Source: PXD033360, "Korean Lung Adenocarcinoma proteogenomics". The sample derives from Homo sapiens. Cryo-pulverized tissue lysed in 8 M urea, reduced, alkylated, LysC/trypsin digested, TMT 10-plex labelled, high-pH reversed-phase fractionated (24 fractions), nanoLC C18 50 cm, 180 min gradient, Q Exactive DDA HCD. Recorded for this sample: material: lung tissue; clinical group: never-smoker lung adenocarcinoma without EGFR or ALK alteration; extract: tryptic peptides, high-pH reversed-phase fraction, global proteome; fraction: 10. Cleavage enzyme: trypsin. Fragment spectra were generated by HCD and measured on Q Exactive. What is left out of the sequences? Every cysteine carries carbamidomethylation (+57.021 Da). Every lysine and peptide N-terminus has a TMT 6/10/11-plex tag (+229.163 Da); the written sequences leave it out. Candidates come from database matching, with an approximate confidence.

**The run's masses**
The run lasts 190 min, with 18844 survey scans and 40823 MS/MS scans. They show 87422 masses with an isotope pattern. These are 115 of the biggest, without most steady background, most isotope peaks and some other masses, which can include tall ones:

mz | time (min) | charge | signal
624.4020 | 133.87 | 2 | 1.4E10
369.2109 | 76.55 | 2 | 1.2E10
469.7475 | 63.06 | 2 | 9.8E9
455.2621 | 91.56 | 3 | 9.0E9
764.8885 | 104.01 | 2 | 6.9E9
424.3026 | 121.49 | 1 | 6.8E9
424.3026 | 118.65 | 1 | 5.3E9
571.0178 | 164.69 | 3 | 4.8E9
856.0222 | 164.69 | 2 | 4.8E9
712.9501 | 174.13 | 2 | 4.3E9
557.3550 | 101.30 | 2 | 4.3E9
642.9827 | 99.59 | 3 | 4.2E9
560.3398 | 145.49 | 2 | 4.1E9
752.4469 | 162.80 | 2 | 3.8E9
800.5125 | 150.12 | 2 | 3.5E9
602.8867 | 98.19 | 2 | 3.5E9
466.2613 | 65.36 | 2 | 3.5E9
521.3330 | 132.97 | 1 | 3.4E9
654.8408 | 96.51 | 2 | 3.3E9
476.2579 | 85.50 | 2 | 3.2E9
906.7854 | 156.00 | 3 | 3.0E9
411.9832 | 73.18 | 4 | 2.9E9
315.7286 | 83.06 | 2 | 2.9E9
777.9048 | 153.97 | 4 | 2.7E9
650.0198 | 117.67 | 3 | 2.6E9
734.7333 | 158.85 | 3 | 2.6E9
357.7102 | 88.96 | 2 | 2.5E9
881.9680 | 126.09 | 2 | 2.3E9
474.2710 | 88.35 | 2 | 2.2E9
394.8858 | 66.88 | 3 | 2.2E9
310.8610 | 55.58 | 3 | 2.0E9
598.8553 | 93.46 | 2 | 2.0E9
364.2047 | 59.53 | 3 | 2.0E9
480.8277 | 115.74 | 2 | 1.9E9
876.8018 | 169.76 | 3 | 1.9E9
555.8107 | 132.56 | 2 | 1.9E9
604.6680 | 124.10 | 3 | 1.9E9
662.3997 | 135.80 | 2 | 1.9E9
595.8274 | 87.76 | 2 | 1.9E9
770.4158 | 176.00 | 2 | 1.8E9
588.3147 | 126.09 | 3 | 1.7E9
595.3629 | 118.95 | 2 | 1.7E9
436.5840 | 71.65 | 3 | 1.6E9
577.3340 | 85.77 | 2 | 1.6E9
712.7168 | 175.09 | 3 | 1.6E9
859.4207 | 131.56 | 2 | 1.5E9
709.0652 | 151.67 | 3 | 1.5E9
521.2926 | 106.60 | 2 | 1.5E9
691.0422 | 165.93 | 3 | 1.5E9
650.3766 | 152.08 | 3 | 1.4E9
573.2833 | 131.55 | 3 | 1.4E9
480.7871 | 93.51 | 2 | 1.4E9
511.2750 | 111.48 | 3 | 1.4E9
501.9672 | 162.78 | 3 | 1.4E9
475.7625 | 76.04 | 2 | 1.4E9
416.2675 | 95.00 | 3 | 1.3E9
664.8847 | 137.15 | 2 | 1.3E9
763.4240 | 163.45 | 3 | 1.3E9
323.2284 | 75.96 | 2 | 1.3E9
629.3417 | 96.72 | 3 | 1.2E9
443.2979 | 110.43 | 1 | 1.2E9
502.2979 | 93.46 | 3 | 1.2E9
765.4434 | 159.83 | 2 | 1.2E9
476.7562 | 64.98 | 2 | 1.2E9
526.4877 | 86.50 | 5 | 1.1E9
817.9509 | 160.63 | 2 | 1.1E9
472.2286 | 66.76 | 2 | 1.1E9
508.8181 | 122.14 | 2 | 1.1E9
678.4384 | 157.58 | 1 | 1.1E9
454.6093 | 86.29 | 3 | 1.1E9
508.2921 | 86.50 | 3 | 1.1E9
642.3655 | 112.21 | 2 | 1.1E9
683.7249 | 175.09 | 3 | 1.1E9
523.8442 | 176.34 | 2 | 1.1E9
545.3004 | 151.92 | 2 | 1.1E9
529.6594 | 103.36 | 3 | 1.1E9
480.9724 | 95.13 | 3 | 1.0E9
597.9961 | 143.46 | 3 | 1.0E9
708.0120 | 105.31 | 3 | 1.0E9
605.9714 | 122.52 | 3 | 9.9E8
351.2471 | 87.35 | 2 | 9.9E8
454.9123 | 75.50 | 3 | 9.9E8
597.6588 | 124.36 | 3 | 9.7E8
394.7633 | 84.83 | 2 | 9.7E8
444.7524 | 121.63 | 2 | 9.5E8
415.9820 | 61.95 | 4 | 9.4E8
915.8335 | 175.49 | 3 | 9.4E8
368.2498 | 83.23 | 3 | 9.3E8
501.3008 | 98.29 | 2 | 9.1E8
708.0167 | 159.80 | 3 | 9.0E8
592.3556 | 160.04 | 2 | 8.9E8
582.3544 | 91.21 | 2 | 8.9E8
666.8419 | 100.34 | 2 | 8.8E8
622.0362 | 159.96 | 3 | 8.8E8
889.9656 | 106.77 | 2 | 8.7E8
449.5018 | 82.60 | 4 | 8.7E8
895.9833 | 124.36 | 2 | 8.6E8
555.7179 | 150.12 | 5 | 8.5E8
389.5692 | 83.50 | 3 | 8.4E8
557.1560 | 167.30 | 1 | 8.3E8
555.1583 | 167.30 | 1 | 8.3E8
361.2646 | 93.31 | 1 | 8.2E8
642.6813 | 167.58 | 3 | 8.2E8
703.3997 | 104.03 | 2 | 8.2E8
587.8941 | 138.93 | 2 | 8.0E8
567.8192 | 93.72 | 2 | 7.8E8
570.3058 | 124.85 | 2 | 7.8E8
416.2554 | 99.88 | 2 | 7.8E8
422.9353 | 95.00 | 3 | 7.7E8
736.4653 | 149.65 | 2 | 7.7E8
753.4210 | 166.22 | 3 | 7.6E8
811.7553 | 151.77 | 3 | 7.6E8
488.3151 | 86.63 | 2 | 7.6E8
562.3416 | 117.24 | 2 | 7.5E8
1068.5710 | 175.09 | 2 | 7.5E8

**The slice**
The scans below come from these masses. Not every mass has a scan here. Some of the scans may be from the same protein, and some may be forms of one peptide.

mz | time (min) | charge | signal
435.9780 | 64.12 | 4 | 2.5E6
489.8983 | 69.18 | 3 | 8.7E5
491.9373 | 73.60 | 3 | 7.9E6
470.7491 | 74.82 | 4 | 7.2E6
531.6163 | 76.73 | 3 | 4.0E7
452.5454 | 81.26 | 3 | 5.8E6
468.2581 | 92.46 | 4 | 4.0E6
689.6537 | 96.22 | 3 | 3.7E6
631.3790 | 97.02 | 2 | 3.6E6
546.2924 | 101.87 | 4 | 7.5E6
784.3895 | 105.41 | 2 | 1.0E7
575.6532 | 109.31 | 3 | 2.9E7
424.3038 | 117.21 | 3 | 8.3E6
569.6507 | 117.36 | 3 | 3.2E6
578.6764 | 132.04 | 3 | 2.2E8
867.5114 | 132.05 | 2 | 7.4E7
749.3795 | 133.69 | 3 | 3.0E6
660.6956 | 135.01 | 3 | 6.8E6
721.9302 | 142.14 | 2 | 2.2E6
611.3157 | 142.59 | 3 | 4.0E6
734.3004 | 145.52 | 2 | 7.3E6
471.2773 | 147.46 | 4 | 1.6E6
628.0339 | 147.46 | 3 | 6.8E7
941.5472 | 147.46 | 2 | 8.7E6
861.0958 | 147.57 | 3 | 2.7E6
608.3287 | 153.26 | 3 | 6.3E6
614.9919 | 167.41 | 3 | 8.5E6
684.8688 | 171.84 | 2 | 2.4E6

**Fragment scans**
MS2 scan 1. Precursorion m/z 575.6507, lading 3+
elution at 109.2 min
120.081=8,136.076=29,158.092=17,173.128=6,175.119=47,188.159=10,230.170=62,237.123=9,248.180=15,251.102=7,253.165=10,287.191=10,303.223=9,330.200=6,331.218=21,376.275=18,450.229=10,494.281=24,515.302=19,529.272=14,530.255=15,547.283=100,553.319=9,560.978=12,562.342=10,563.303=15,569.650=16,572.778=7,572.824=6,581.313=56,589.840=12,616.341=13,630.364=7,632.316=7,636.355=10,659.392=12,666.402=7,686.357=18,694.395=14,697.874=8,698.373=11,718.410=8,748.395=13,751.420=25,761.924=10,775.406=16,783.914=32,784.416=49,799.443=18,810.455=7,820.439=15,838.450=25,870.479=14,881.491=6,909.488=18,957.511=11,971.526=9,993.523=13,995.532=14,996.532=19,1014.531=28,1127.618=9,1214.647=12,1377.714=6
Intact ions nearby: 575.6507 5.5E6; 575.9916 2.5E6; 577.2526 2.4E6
Leading candidate: TYSLGSALRPSTSR, probability 90%
What each peak is: 175.119: y1+, 450.229: y4+, 547.283: y5+, 572.824: y11++, 616.341: y12++, 697.874: y13++, 331.218: b1+, 494.281: b2+, 581.313: b3+, 694.395: b4+, 751.420: b5+, 838.450: b6+, 909.488: b7+, 589.840: b9++, 158.092: y1-NH3+, 529.272: y5-H2O+, 530.255: y5-NH3+, 686.357: y6-NH3+, 799.443: y7-NH3+, 870.479: y8-NH3+, 957.511: y9-NH3+, 1014.531: y10-NH3+, 1127.618: y11-NH3+, 1214.647: y12-NH3+, 1377.714: y13-NH3+, 563.303: b3-H2O+, 820.439: b6-H2O+, 303.223: a1+, 553.319: a3+, 666.402: a4+, 810.455: a6+, 881.491: a7+, 569.650: prec-H2O+++, 251.102: internal YS, 136.076: immonium Y, 230.170: whole tag, 698.373: y13++ isotope

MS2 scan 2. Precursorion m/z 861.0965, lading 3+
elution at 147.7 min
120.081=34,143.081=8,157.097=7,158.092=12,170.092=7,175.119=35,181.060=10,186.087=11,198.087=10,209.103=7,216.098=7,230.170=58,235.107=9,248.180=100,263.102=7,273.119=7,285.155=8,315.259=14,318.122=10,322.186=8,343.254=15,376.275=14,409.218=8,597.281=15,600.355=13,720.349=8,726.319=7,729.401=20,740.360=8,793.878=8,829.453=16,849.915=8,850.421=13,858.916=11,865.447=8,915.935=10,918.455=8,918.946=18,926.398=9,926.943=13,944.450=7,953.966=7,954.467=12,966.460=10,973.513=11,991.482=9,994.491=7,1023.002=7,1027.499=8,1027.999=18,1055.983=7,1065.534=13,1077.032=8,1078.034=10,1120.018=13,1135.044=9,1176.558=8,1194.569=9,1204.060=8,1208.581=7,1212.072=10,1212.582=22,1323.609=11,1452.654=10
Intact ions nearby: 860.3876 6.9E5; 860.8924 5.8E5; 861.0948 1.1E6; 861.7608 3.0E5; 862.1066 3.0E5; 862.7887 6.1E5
Leading candidate: LQEEMLQ(+0.98)REEAENTLQSFR, probability 99%
What each peak is: 175.119: y1+, 322.186: y2+, 409.218: y3+, 865.447: y7+, 994.491: y8+, 1065.534: y9+, 1194.569: y10+, 1323.609: y11+, 740.360: y12++, 926.943: y15++, 1055.983: y17++, 1120.018: y18++, 343.254: b1+, 600.355: b3+, 729.401: b4+, 973.513: b6+, 858.916: b12++, 915.935: b13++, 966.460: b14++, 1023.002: b15++, 158.092: y1-NH3+, 1176.558: y10-H2O+, 849.915: b12-H2O++, 1078.034: b16-H2O++, 315.259: a1+, 198.087: internal NT-H2O, 216.098: internal NT, 235.107: internal SF, 120.081: immonium F, 230.170: whole tag, 850.421: b12-H2O++ isotope

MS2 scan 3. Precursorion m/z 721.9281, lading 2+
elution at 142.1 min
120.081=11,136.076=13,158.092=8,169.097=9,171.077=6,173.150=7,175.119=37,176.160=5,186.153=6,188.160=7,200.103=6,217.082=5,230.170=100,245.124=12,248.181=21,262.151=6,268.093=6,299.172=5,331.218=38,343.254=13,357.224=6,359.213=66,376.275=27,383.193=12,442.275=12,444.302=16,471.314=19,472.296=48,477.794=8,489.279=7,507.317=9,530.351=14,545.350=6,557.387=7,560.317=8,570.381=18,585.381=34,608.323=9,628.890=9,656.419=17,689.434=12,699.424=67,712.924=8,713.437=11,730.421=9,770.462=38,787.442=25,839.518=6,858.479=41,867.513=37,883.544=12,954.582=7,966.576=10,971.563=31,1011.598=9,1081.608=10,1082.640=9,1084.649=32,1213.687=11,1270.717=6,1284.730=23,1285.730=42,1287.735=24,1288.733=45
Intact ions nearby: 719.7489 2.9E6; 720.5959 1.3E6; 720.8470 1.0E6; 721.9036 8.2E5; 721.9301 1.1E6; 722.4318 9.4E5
Leading candidate: Q(+0.98)LLAGGIAGAVSR, probability 99%
What each peak is: 175.119: y1+, 262.151: y2+, 489.279: y5+, 560.317: y6+, 730.421: y8+, 787.442: y9+, 858.479: y10+, 971.563: y11+, 1084.649: y12+, 359.213: b1+, 472.296: b2+, 585.381: b3+, 656.419: b4+, 713.437: b5+, 770.462: b6+, 883.544: b7+, 954.582: b8+, 1011.598: b9+, 1082.640: b10+, 158.092: y1-NH3+, 245.124: y2-NH3+, 331.218: a1+, 444.302: a2+, 557.387: a3+, 712.924: prec-H2O++, 200.103: internal AGA, 299.172: internal LAGG, 230.170: whole tag

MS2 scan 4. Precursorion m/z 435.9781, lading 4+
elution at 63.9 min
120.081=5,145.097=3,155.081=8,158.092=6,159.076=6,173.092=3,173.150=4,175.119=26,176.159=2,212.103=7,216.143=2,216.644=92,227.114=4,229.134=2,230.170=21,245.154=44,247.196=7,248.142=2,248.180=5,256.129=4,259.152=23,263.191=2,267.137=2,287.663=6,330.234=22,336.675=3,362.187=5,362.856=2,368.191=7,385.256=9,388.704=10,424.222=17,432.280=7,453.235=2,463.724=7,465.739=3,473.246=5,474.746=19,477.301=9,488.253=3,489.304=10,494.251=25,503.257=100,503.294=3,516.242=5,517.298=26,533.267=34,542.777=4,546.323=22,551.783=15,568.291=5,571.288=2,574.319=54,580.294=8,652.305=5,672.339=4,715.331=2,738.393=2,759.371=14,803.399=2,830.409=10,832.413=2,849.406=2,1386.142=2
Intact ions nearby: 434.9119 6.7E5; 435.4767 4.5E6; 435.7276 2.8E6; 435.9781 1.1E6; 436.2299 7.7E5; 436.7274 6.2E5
Leading candidate: M(+15.99)FGGPGTASRPSSSR isolated at M+1, probability 85% / something else, probability 15%
What each peak is: 175.119: y1+, 533.267: y5+, 267.137: y5++, 388.704: y7++, 424.222: y8++, 474.746: y9++, 503.257: y10++, 551.783: y11++, 368.191: y11+++, 580.294: y12++, 158.092: y1-NH3+, 516.242: y5-NH3+, 672.339: y6-NH3+, 336.675: y6-NH3++, 759.371: y7-NH3+, 830.409: y8-NH3+, 465.739: y9-H2O++, 494.251: y10-H2O++, 542.777: y11-H2O++, 571.288: y12-H2O++, 517.298: b3-CH4SO+, 574.319: b4-CH4SO+, 145.097: internal TA-CO, 155.081: internal GP, 159.076: internal GT, 173.092: internal TA, 212.103: internal GGP, 256.129: internal PGT, 120.081: immonium F, 230.170: whole tag

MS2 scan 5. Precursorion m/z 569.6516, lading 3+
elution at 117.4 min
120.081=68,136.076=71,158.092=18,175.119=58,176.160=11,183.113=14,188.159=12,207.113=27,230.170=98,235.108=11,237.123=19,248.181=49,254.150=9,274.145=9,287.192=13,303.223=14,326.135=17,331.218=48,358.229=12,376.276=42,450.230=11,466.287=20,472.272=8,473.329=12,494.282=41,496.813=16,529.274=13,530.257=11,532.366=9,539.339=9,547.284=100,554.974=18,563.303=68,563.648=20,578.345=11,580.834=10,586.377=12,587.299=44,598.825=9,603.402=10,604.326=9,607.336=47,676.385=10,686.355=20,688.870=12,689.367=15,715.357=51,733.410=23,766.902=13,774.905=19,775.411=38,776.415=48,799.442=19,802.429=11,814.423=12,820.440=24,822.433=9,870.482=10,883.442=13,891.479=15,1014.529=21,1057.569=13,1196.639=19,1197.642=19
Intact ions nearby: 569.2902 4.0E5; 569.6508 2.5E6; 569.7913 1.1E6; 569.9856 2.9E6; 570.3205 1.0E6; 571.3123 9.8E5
Relative to scan 1, this peptide measures about 18.00 Da lighter. The peaks in common include that scan's b1+, b2+, y1+, y4+ and y5+. Moved by the same mass: that scan's b3+ to 563.303, b4+ to 676.385, b5+ to 733.410, b6+ to 820.440, b7+ to 891.479.
Leading candidate: TYS(-18.01)LGSALRPSTSR, probability 90%
What each peak is: 175.119: y1+, 450.230: y4+, 547.284: y5+, 274.145: y5++, 607.336: y12++, 688.870: y13++, 331.218: b1+, 494.282: b2+, 563.303: b3+, 676.385: b4+, 733.410: b5+, 820.440: b6+, 891.479: b7+, 580.834: b9++, 158.092: y1-NH3+, 529.274: y5-H2O+, 530.257: y5-NH3+, 686.355: y6-NH3+, 799.442: y7-NH3+, 870.482: y8-NH3+, 1014.529: y10-NH3+, 1196.639: y12-NH3+, 598.825: y12-NH3++, 802.429: b6-H2O+, 303.223: a1+, 466.287: a2+, 563.648: prec-H2O+++, 183.113: internal S(-18.01)L, 136.076: immonium Y, 230.170: whole tag, 689.367: y13++ isotope, 1197.642: y12-NH3+ isotope

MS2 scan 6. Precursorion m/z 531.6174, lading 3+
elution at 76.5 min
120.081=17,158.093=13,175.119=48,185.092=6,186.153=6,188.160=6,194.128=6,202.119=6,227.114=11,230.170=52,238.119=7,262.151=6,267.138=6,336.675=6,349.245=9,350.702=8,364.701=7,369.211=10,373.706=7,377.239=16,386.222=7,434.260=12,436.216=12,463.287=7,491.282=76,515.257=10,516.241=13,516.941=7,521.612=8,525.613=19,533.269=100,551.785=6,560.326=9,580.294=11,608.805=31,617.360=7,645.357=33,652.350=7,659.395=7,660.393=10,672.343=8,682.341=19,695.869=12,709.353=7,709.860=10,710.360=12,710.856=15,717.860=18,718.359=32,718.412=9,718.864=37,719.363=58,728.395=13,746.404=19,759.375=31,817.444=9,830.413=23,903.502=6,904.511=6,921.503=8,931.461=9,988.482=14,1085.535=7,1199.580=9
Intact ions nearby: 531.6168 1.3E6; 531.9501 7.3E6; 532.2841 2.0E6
Leading candidate: FGGPGTASRPSSSR, probability 99%
What each peak is: 175.119: y1+, 262.151: y2+, 436.216: y4+, 533.269: y5+, 267.138: y5++, 551.785: y11++, 580.294: y12++, 608.805: y13++, 377.239: b1+, 434.260: b2+, 491.282: b3+, 645.357: b5+, 746.404: b6+, 817.444: b7+, 709.860: b13++, 158.093: y1-NH3+, 515.257: y5-H2O+, 516.241: y5-NH3+, 672.343: y6-NH3+, 336.675: y6-NH3++, 759.375: y7-NH3+, 830.413: y8-NH3+, 931.461: y9-NH3+, 988.482: y10-NH3+, 1085.535: y11-NH3+, 1199.580: y13-NH3+, 728.395: b6-H2O+, 349.245: a1+, 463.287: a3+, 617.360: a5+, 718.412: a6+, 525.613: prec-H2O+++, 185.092: internal PS, 120.081: immonium F, 230.170: whole tag, 710.360: b13++ isotope, 710.856: b13++ 2nd isotope

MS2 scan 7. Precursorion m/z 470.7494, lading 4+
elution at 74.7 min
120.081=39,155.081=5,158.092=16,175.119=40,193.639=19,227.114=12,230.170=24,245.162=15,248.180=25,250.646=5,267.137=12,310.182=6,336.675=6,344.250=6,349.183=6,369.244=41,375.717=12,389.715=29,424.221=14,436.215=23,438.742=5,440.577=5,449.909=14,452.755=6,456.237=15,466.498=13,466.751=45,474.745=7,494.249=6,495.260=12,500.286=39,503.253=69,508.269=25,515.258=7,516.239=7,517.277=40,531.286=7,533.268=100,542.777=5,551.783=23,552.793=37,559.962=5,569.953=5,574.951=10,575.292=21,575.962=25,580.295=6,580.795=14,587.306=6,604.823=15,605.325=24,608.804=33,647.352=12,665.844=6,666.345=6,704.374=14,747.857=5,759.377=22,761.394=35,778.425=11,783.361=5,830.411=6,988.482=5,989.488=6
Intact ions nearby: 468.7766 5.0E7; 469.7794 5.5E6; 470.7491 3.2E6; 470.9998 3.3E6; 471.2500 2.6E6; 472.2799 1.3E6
Relative to scan 6, this peptide measures about 287.14 Da heavier. Shared peaks include scan 6's y1+, y4+, y5+, y5++, y11++, y12++ and y13++. Moved by the same mass: that scan's b3+ to 778.425 (b5+ here).
Leading candidate: RMFGGPGTASRPSSSR, probability 99%
What each peak is: 175.119: y1+, 349.183: y3+, 436.215: y4+, 533.268: y5+, 267.137: y5++, 424.221: y8++, 474.745: y9++, 503.253: y10++, 551.783: y11++, 580.295: y12++, 608.804: y13++, 747.857: y15++, 193.639: b1++, 778.425: b5+, 389.715: b5++, 466.751: b7++, 517.277: b8++, 552.793: b9++, 449.909: b11+++, 158.092: y1-NH3+, 515.258: y5-H2O+, 516.239: y5-NH3+, 336.675: y6-NH3++, 759.377: y7-NH3+, 830.411: y8-NH3+, 988.482: y10-NH3+, 494.249: y10-H2O++, 542.777: y11-H2O++, 500.286: b2-NH3+, 250.646: b2-NH3++, 647.352: b3-NH3+, 704.374: b4-NH3+, 761.394: b5-NH3+, 508.269: b8-H2O++, 587.306: b10-H2O++, 665.844: b11-NH3++, 155.081: internal GP, 120.081: immonium F, 230.170: whole tag, 666.345: b11-NH3++ isotope, 989.488: y10-NH3+ isotope

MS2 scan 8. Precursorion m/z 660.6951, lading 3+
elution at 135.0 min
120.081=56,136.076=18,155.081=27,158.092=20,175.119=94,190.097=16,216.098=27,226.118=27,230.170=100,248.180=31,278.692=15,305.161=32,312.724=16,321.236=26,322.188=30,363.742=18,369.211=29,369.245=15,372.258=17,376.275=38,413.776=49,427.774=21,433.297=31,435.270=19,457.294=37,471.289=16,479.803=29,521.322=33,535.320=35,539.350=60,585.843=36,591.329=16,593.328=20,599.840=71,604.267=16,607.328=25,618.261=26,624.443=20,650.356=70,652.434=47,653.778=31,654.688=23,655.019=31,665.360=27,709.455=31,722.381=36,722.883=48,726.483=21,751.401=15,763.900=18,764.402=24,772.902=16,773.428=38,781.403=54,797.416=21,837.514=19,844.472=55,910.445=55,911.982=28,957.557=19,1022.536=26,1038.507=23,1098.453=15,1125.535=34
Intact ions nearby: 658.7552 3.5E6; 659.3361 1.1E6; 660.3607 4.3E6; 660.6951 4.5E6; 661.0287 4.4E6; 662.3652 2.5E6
Leading candidate: RLGIGQSQEMNTLFR isolated at M+1, probability 99%
What each peak is: 175.119: y1+, 322.188: y2+, 435.270: y3+, 650.356: y5+, 781.403: y6+, 910.445: y7+, 1038.507: y8+, 1125.535: y9+, 278.692: b3++, 726.483: b5+, 363.742: b5++, 427.774: b6++, 471.289: b7++, 535.320: b8++, 599.840: b9++, 665.360: b10++, 722.381: b11++, 772.902: b12++, 158.092: y1-NH3+, 305.161: y2-NH3+, 539.350: b3-NH3+, 652.434: b4-NH3+, 709.455: b5-NH3+, 837.514: b6-NH3+, 591.329: b9-NH3++, 763.900: b12-H2O++, 654.688: prec-NH3+++, 216.098: internal QS, 120.081: immonium F, 230.170: whole tag, 655.019: prec-NH3+++ isotope, 722.883: b11++ isotope, 764.402: b12-H2O++ isotope

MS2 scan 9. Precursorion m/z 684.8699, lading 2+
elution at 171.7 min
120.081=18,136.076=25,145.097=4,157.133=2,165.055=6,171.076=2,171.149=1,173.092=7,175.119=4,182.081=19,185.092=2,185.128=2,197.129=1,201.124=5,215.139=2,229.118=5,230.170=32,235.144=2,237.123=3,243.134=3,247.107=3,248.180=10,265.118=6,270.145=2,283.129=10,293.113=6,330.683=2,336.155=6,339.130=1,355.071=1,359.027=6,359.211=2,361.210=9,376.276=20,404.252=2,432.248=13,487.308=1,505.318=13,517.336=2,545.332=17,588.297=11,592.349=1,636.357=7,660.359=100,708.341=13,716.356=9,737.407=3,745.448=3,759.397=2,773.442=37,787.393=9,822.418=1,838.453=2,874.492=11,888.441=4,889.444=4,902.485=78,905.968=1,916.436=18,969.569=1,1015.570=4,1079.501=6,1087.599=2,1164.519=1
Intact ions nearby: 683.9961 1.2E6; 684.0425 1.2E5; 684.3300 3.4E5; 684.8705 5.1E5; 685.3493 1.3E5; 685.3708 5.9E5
Leading candidate: MALDIEIATY, probability 99%
What each peak is: 182.081: y1+, 283.129: y2+, 361.210: b1+, 432.248: b2+, 545.332: b3+, 660.359: b4+, 773.442: b5+, 902.485: b6+, 1015.570: b7+, 265.118: y2-H2O+, 336.155: y3-H2O+, 404.252: a2+, 517.336: a3+, 745.448: a5+, 874.492: a6+, 145.097: internal AT-CO, 157.133: internal AL-CO, 173.092: internal AT, 185.128: internal AL, 201.124: internal LD-CO, 215.139: internal IE-CO, 229.118: internal LD, 243.134: internal IE, 136.076: immonium Y, 230.170: whole tag

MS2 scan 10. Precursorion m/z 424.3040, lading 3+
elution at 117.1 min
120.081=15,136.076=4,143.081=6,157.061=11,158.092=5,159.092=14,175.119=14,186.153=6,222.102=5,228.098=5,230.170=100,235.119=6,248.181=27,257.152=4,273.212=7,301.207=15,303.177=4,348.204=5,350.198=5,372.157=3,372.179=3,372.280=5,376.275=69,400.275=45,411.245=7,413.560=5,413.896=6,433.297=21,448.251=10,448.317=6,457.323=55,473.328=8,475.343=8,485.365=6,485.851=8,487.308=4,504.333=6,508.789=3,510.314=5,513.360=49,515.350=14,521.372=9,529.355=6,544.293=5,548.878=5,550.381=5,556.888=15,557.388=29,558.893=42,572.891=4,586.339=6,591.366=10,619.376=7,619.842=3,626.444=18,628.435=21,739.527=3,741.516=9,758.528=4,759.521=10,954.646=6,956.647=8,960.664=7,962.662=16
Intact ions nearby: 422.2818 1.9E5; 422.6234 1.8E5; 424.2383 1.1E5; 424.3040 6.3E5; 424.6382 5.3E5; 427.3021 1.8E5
Leading candidate: AVIILRK, probability 80% / AVILLRK, probability 20%
The sequence fits with Ile and with Leu.
What each peak is (top candidate): 376.275: y1+, 485.851: y6++, 301.207: b1+, 400.275: b2+, 513.360: b3+, 626.444: b4+, 739.527: b5+, 448.317: b6++, 515.350: y2-NH3+, 628.435: y3-NH3+, 741.516: y4-NH3+, 273.212: a1+, 372.280: a2+, 485.365: a3+, 230.170: whole tag

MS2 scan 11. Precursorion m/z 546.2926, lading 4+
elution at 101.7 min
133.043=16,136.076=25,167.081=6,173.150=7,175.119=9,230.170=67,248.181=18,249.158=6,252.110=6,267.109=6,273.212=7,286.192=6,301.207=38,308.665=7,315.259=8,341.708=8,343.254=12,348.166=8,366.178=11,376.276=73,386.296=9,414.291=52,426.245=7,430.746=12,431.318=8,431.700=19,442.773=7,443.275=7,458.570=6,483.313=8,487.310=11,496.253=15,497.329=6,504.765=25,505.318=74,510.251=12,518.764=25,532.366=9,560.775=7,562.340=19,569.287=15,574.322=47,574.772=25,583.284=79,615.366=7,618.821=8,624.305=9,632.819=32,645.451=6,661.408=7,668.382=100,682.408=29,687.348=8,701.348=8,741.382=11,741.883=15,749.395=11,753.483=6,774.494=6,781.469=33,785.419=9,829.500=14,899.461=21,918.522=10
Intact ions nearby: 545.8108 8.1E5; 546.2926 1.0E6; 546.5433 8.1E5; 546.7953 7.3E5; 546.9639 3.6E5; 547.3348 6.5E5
Leading candidate: AICPNNHEVHIYEK, probability 99%
What each peak is: 376.276: y1+, 505.318: y2+, 668.382: y3+, 781.469: y4+, 918.522: y5+, 301.207: b1+, 414.291: b2+, 574.322: b3+, 785.419: b5+, 899.461: b6+, 518.764: b7++, 583.284: b8++, 632.819: b9++, 701.348: b10++, 487.310: y2-H2O+, 510.251: b7-NH3++, 574.772: b8-NH3++, 624.305: b9-NH3++, 273.212: a1+, 386.296: a2+, 252.110: internal NH, 267.109: internal HE, 348.166: internal HEV-H2O, 366.178: internal HEV, 133.043: immonium C(cam), 136.076: immonium Y, 230.170: whole tag

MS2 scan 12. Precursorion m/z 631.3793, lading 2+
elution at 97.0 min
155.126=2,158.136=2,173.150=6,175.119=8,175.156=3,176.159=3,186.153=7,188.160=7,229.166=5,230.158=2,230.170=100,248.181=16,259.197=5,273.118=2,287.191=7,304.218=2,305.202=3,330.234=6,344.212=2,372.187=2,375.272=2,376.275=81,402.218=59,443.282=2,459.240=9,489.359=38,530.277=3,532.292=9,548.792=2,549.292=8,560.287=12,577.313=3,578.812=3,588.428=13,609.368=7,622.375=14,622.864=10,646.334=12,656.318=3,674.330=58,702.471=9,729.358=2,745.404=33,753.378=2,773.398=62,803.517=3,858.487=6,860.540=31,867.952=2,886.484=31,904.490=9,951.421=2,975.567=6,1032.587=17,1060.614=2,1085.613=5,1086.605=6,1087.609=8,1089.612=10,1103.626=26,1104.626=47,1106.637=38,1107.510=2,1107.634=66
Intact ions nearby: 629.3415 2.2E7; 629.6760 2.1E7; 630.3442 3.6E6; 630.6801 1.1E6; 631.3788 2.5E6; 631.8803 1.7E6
Leading candidate: GN(+0.98)GTNVIK, probability 99%
What each peak is: 376.275: y1+, 489.359: y2+, 588.428: y3+, 702.471: y4+, 803.517: y5+, 860.540: y6+, 975.567: y7+, 287.191: b1+, 402.218: b2+, 459.240: b3+, 560.287: b4+, 674.330: b5+, 773.398: b6+, 886.484: b7+, 656.318: b5-H2O+, 259.197: a1+, 532.292: a4+, 646.334: a5+, 745.404: a6+, 858.487: a7+, 622.375: prec-H2O++, 622.864: prec-NH3++, 273.118: internal GTN, 372.187: internal GTNV, 230.170: whole tag

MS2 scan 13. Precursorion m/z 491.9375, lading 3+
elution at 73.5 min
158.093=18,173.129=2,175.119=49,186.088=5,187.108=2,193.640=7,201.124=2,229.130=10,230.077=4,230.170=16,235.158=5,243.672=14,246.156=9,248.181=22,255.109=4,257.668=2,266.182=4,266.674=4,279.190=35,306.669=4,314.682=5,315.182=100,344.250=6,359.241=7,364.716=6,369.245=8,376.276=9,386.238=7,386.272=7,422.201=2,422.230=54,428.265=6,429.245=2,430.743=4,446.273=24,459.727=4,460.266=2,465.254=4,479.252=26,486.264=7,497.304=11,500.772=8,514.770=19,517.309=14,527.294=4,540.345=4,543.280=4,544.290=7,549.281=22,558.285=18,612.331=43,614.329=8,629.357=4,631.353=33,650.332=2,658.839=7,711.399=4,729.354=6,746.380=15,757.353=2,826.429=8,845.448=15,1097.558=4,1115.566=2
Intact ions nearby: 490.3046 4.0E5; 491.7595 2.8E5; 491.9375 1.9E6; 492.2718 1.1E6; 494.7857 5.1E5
Leading candidate: RQDVDNASLAR, probability 99%
What each peak is: 175.119: y1+, 246.156: y2+, 359.241: y3+, 446.273: y4+, 517.309: y5+, 631.353: y6+, 746.380: y7+, 845.448: y8+, 386.272: b1+, 193.640: b1++, 257.668: b2++, 629.357: b3+, 315.182: b3++, 364.716: b4++, 422.230: b5++, 479.252: b6++, 514.770: b7++, 1115.566: b8+, 558.285: b8++, 158.093: y1-NH3+, 229.130: y2-NH3+, 428.265: y4-H2O+, 429.245: y4-NH3+, 614.329: y6-NH3+, 729.354: y7-NH3+, 497.304: b2-NH3+, 612.331: b3-NH3+, 306.669: b3-NH3++, 711.399: b4-NH3+, 826.429: b5-NH3+, 1097.558: b8-H2O+, 549.281: b8-H2O++, 486.264: prec-NH3+++, 173.129: internal SL-CO, 186.088: internal NA, 201.124: internal SL, 230.077: internal DN, 230.170: whole tag

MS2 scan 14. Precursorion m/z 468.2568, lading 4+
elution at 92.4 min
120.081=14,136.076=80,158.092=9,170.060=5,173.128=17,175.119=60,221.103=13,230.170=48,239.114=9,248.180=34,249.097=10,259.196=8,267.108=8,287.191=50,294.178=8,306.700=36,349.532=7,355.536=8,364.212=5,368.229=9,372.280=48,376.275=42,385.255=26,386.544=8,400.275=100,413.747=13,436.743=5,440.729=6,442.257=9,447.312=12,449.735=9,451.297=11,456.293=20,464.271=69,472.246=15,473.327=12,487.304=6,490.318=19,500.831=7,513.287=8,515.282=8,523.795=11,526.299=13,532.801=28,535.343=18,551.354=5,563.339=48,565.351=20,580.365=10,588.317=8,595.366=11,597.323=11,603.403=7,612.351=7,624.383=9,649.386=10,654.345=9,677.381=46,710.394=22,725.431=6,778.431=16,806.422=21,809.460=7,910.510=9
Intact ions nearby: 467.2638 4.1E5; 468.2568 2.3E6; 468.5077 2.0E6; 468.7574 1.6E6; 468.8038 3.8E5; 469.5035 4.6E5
Leading candidate: GLYNEHTVDRAPLR, probability 99%
What each peak is: 175.119: y1+, 385.255: y3+, 456.293: y4+, 306.700: y5++, 364.212: y6++, 413.747: y7++, 464.271: y8++, 532.801: y9++, 355.536: y9+++, 597.323: y10++, 654.345: y11++, 287.191: b1+, 400.275: b2+, 563.339: b3+, 677.381: b4+, 806.422: b5+, 472.246: b6++, 158.092: y1-NH3+, 368.229: y3-NH3+, 595.366: y5-NH3+, 710.394: y6-NH3+, 809.460: y7-NH3+, 910.510: y8-NH3+, 523.795: y9-H2O++, 588.317: y10-H2O++, 259.196: a1+, 372.280: a2+, 535.343: a3+, 649.386: a4+, 778.431: a5+, 221.103: internal HT-H2O, 239.114: internal HT, 249.097: internal EH-H2O, 267.108: internal EH, 136.076: immonium Y, 230.170: whole tag

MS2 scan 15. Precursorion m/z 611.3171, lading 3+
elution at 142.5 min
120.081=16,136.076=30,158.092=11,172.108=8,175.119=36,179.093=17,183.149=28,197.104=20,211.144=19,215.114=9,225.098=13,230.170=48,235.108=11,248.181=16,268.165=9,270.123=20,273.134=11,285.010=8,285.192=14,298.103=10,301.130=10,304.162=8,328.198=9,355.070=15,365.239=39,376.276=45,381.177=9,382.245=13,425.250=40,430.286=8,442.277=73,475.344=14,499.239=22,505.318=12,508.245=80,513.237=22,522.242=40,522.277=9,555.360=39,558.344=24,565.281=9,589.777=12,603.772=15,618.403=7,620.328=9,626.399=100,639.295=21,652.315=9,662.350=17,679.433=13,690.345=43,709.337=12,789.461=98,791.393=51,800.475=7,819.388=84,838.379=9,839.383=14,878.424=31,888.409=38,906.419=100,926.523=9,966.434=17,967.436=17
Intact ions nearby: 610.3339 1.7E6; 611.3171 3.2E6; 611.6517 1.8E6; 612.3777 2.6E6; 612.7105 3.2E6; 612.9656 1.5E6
Leading candidate: Q(-17.03)WYESHYALPLGR, probability 70% / something else, probability 30%
What each peak is: 175.119: y1+, 442.277: y4+, 555.360: y5+, 626.399: y6+, 789.461: y7+, 926.523: y8+, 690.345: b3+, 819.388: b4+, 906.419: b5+, 522.242: b6++, 603.772: b7++, 639.295: b8++, 158.092: y1-NH3+, 215.114: y2-NH3+, 328.198: y3-NH3+, 425.250: y4-NH3+, 888.409: b5-H2O+, 513.237: b6-H2O++, 662.350: a3+, 791.393: a4+, 878.424: a5+, 183.149: internal LP-CO, 197.104: internal SH-CO, 211.144: internal LP, 225.098: internal SH, 235.108: internal YA, 268.165: internal PLG, 273.134: internal HY-CO, 301.130: internal HY, 136.076: immonium Y, 230.170: whole tag

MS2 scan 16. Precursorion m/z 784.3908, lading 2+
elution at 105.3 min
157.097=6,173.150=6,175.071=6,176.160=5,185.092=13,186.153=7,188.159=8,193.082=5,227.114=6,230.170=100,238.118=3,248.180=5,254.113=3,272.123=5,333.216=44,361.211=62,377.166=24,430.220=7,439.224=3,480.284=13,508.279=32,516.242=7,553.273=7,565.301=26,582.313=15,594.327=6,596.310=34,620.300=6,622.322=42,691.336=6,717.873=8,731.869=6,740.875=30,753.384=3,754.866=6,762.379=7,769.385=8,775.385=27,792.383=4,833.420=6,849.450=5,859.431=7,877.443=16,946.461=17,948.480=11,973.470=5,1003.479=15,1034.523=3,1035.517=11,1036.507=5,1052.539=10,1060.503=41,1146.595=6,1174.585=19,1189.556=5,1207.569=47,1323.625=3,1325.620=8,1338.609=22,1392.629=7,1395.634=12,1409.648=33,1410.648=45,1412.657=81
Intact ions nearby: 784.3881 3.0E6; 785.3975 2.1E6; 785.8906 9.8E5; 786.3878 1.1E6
Leading candidate: MFGGPGTASRPSSS, probability 99%
What each peak is: 193.082: y2+, 377.166: y4+, 620.300: y6+, 691.336: y7+, 792.383: y8+, 946.461: y10+, 1003.479: y11+, 1060.503: y12+, 1207.569: y13+, 361.211: b1+, 508.279: b2+, 565.301: b3+, 622.322: b4+, 877.443: b7+, 948.480: b8+, 1035.517: b9+, 596.310: b10++, 731.869: b13++, 175.071: y2-H2O+, 516.242: y5-NH3+, 1189.556: y13-H2O+, 859.431: b7-H2O+, 1174.585: b10-NH3+, 333.216: a1+, 480.284: a2+, 594.327: a4+, 849.450: a7+, 775.385: prec-H2O++, 157.097: internal PS-CO, 185.092: internal PS, 254.113: internal PSS-H2O, 272.123: internal PSS, 230.170: whole tag

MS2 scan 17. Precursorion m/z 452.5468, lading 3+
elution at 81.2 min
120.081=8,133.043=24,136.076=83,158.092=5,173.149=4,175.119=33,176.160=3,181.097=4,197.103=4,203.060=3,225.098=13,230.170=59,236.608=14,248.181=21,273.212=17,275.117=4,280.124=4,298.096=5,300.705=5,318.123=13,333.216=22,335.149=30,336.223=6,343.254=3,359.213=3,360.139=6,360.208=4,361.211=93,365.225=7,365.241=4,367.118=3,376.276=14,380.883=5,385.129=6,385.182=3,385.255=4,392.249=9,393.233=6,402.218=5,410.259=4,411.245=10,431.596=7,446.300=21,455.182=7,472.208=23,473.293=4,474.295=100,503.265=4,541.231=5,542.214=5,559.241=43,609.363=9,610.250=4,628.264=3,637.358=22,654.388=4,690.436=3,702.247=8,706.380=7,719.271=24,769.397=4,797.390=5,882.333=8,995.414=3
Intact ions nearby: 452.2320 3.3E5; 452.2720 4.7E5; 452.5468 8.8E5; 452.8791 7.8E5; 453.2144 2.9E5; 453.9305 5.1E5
Leading candidate: MIYCSHCR, probability 99%
What each peak is: 175.119: y1+, 335.149: y2+, 472.208: y3+, 236.608: y3++, 559.241: y4+, 280.124: y4++, 719.271: y5+, 360.139: y5++, 882.333: y6+, 995.414: y7+, 361.211: b1+, 474.295: b2+, 637.358: b3+, 797.390: b4+, 158.092: y1-NH3+, 318.123: y2-NH3+, 455.182: y3-NH3+, 541.231: y4-H2O+, 542.214: y4-NH3+, 702.247: y5-NH3+, 333.216: a1+, 446.300: a2+, 609.363: a3+, 769.397: a4+, 197.103: internal SH-CO, 225.098: internal SH, 298.096: internal HC, 367.118: internal CSH-H2O, 385.129: internal CSH, 133.043: immonium C(cam), 136.076: immonium Y, 230.170: whole tag

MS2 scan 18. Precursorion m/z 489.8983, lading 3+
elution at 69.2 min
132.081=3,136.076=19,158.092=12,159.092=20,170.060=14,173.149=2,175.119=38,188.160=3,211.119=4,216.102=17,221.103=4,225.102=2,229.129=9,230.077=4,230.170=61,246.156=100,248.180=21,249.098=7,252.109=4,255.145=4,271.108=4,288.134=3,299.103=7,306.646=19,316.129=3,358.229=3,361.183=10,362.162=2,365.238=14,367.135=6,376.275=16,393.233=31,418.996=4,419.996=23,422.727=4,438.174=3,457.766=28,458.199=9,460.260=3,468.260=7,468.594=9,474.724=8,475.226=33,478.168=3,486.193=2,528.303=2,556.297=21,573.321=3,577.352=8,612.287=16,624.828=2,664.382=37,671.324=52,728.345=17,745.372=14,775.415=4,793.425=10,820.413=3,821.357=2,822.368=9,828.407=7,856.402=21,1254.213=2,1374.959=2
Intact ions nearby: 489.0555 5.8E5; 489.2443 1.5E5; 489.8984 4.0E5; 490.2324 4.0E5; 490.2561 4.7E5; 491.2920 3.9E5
Leading candidate: YYDGQHNDAR, probability 99%
What each peak is: 175.119: y1+, 246.156: y2+, 361.183: y3+, 475.226: y4+, 612.287: y5+, 306.646: y5++, 393.233: b1+, 556.297: b2+, 671.324: b3+, 728.345: b4+, 856.402: b5+, 158.092: y1-NH3+, 229.129: y2-NH3+, 458.199: y4-NH3+, 362.162: y6-NH3++, 365.238: a1+, 528.303: a2+, 828.407: a5+, 230.077: internal ND, 252.109: internal HN, 367.135: internal HND, 438.174: internal DGQH, 136.076: immonium Y, 230.170: whole tag

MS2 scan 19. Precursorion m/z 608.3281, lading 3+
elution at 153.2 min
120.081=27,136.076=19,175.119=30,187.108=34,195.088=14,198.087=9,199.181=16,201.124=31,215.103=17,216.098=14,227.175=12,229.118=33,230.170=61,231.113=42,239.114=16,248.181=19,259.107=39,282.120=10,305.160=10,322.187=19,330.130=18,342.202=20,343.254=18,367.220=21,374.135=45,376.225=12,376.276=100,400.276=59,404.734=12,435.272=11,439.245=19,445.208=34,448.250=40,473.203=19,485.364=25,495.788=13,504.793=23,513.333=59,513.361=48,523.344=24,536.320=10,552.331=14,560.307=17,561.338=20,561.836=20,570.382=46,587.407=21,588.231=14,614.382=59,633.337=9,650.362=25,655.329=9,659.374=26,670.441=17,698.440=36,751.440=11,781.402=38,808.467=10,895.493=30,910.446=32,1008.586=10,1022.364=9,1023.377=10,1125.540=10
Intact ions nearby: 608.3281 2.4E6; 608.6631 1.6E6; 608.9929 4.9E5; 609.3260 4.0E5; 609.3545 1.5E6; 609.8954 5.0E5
Leading candidate: LGIGQSQEMNTLFR, probability 99%
What each peak is: 175.119: y1+, 322.187: y2+, 435.272: y3+, 536.320: y4+, 650.362: y5+, 781.402: y6+, 910.446: y7+, 1125.540: y9+, 343.254: b1+, 400.276: b2+, 513.361: b3+, 570.382: b4+, 698.440: b5+, 305.160: y2-NH3+, 633.337: y5-NH3+, 485.364: a3+, 670.441: a5+, 473.203: internal QSQE, 120.081: immonium F, 230.170: whole tag

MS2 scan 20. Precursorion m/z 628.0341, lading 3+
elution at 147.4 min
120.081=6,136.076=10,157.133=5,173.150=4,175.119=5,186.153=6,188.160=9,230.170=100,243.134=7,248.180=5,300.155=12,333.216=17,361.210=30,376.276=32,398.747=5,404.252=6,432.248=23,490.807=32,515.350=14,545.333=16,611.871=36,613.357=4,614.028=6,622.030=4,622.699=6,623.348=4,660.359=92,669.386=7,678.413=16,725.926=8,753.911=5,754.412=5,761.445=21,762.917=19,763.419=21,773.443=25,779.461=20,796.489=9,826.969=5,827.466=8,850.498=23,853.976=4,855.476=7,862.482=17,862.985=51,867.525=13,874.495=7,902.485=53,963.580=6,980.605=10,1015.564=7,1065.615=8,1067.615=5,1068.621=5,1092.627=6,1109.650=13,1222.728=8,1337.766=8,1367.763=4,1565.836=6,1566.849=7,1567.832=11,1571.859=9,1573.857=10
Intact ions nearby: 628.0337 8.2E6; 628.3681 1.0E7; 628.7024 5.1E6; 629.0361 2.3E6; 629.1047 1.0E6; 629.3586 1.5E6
Against scan 9, the neutral mass is about 513.36 Da heavier. Recurring here: that scan's b1+, b2+, b3+, b4+, b5+, b6+ and b7+. Shifted by that mass: scan 9's y2+ to 796.489 (y4+ here).
Leading candidate: MALDIEIATYRK, probability 99%
What each peak is: 376.276: y1+, 796.489: y4+, 398.747: y4++, 867.525: y5+, 980.605: y6+, 490.807: y6++, 1109.650: y7+, 1222.728: y8+, 611.871: y8++, 1337.766: y9+, 669.386: y9++, 725.926: y10++, 761.445: y11++, 361.210: b1+, 432.248: b2+, 545.333: b3+, 660.359: b4+, 773.443: b5+, 902.485: b6+, 1015.564: b7+, 753.911: b11++, 515.350: y2-NH3+, 678.413: y3-NH3+, 779.461: y4-NH3+, 850.498: y5-NH3+, 963.580: y6-NH3+, 1092.627: y7-NH3+, 333.216: a1+, 404.252: a2+, 874.495: a6+, 622.030: prec-H2O+++, 243.134: internal IE, 300.155: internal ALD, 136.076: immonium Y, 230.170: whole tag, 754.412: b11++ isotope

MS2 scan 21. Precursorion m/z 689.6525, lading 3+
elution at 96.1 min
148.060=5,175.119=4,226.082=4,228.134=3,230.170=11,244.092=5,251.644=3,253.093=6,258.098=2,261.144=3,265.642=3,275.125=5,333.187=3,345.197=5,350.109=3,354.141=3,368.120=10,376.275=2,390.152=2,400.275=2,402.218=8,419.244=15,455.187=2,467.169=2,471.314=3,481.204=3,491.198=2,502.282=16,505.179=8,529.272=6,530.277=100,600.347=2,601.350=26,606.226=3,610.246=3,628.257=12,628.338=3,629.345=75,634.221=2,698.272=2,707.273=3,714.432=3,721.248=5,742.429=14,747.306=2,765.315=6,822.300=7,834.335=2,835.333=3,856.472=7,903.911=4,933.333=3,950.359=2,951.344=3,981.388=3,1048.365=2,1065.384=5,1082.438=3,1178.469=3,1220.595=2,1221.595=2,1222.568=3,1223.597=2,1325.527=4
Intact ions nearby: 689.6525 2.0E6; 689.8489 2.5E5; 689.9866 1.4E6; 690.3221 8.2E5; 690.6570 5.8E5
Leading candidate: DGQVINETSQ(+0.98)HHDDLE, probability 95%
What each peak is: 148.060: y1+, 261.144: y2+, 491.198: y4+, 628.257: y5+, 765.315: y6+, 981.388: y8+, 1082.438: y9+, 1325.527: y11+, 345.197: b1+, 402.218: b2+, 530.277: b3+, 629.345: b4+, 742.429: b5+, 856.472: b6+, 903.911: b14++, 610.246: y5-H2O+, 747.306: y6-H2O+, 502.282: a3+, 601.350: a4+, 714.432: a5+, 226.082: internal NE-H2O, 228.134: internal QV, 244.092: internal NE, 253.093: internal HD, 275.125: internal HH, 354.141: internal SQ(+0.98)H, 368.120: internal HDD, 390.152: internal HHD, 455.187: internal TSQ(+0.98)H, 481.204: internal HDDL, 505.179: internal HHDD, 230.170: whole tag

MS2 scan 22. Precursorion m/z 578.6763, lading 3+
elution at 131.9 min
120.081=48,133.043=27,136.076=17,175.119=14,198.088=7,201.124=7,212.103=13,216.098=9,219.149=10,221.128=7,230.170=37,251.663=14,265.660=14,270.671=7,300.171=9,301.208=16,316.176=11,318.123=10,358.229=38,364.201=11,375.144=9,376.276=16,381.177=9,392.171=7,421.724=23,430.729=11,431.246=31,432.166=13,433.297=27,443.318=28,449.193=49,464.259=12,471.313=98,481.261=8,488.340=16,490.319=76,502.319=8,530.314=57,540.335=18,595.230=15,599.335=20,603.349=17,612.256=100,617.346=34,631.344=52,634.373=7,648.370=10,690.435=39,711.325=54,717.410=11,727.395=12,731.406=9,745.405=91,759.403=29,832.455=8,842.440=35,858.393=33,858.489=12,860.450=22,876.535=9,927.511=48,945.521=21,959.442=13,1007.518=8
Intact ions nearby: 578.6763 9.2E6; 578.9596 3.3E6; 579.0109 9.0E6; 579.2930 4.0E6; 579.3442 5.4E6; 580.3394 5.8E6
Leading candidate: NSVSQISVLSGGK, probability 99%
What each peak is: 376.276: y1+, 433.297: y2+, 490.319: y3+, 690.435: y5+, 876.535: y7+, 431.246: b2+, 530.314: b3+, 617.346: b4+, 745.405: b5+, 858.489: b6+, 945.521: b7+, 599.335: b4-H2O+, 727.395: b5-H2O+, 927.511: b7-H2O+, 502.319: a3+, 717.410: a5+, 230.170: whole tag

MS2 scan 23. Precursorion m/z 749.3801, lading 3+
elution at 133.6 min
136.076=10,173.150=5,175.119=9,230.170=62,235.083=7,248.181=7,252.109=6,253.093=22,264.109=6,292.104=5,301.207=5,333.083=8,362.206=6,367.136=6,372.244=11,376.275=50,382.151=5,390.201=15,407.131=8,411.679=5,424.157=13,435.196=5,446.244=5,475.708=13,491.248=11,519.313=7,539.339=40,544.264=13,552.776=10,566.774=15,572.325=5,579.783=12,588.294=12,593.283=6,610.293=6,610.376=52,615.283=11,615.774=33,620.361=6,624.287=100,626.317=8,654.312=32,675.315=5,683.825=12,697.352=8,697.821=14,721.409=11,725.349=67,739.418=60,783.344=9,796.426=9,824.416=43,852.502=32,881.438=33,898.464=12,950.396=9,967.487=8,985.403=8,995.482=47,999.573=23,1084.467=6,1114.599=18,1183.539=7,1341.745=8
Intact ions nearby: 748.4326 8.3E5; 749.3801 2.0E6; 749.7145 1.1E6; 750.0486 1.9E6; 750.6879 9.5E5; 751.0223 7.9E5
Leading candidate: CTYAVGNHDFIEAYK, probability 99%
What each peak is: 376.275: y1+, 539.339: y2+, 610.376: y3+, 739.418: y4+, 852.502: y5+, 999.573: y6+, 1114.599: y7+, 390.201: b1+, 491.248: b2+, 654.312: b3+, 725.349: b4+, 824.416: b5+, 881.438: b6+, 995.482: b7+, 566.774: b8++, 624.287: b9++, 697.821: b10++, 721.409: y4-H2O+, 615.283: b9-H2O++, 615.774: b9-NH3++, 362.206: a1+, 626.317: a3+, 697.352: a4+, 796.426: a5+, 967.487: a7+, 252.109: internal NH, 253.093: internal HD, 367.136: internal NHD, 424.157: internal GNHD, 136.076: immonium Y, 230.170: whole tag

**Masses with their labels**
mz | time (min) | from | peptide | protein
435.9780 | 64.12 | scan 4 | M(+15.99)FGGPGTASRPSSSR isolated at M+1 | VIM
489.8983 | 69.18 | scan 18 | YYDGQHNDAR | GPD2
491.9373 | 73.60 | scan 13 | RQDVDNASLAR | VIM
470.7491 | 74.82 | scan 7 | RMFGGPGTASRPSSSR | VIM
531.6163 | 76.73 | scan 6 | FGGPGTASRPSSSR | VIM
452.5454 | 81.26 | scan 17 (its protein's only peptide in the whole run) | MIYCSHCR | GPC4 (rests on one peptide)
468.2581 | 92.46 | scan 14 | GLYNEHTVDRAPLR | ALKBH5
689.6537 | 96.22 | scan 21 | DGQVINETSQ(+0.98)HHDDLE | VIM
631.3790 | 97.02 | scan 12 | GN(+0.98)GTNVIK | SLC25A24
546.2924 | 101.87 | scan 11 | AICPNNHEVHIYEK | ARPC1B
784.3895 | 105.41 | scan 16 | MFGGPGTASRPSSS | VIM
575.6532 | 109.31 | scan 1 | TYSLGSALRPSTSR | VIM
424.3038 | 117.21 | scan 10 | AVIILRK (I or L uncertain) | ALKBH5 (or a close relative)
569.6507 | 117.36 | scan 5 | TYS(-18.01)LGSALRPSTSR | VIM
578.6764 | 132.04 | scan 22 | NSVSQISVLSGGK | ARPC1B
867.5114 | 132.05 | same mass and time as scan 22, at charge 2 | NSVSQISVLSGGK | ARPC1B
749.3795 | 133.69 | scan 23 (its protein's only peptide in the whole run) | CTYAVGNHDFIEAYK | PCID2 (rests on one peptide)
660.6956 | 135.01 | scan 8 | RLGIGQSQEMNTLFR isolated at M+1 | LARP1 (or a close relative)
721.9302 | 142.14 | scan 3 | Q(+0.98)LLAGGIAGAVSR | SLC25A24
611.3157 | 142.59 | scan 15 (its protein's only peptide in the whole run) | Q(-17.03)WYESHYALPLGR (uncertain) | RPS8, if the peptide is right (rests on one peptide)
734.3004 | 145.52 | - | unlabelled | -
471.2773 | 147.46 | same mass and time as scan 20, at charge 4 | MALDIEIATYRK | VIM (or a close relative)
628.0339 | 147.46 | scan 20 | MALDIEIATYRK | VIM (or a close relative)
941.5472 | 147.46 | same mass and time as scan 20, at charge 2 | MALDIEIATYRK | VIM (or a close relative)
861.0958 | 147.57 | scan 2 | LQEEMLQ(+0.98)REEAENTLQSFR | VIM
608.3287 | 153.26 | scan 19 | LGIGQSQEMNTLFR | LARP1 (or a close relative)
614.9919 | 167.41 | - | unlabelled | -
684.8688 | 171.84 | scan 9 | MALDIEIATY | VIM (or a close relative)

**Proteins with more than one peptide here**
- Scans 1, 2, 4, 5, 6, 7, 9, 13, 16, 20 and 21: 10 peptides of Vimentin (VIM, P08670). These scans cover residues 13-28, 37-50, 189-217, 391-402 and 451-466 of its 466 residues. 2 of the peptides could also come from a close relative.
- Scans 3 and 12: 2 peptides of Mitochondrial adenyl nucleotide antiporter SLC25A24 (SLC25A24, Q6NUK1). These scans cover residues 197-209 and 253-260 of its 477 residues.
- Scans 8 and 19: 2 peptides of La-related protein 1 (LARP1, Q6PKG0). These scans cover residues 903-917 of its 1096 residues. Each could also come from a close relative.
- Scans 10 and 14: 2 peptides of RNA demethylase ALKBH5 (ALKBH5, Q6P6C2). These scans cover residues 117-130 and 278-284 of its 394 residues. 1 of the peptides could also come from a close relative.
- Scans 11 and 22: 2 peptides of Actin-related protein 2/3 complex subunit 1B (ARPC1B, O15143). These scans cover residues 24-37 and 327-339 of its 372 residues.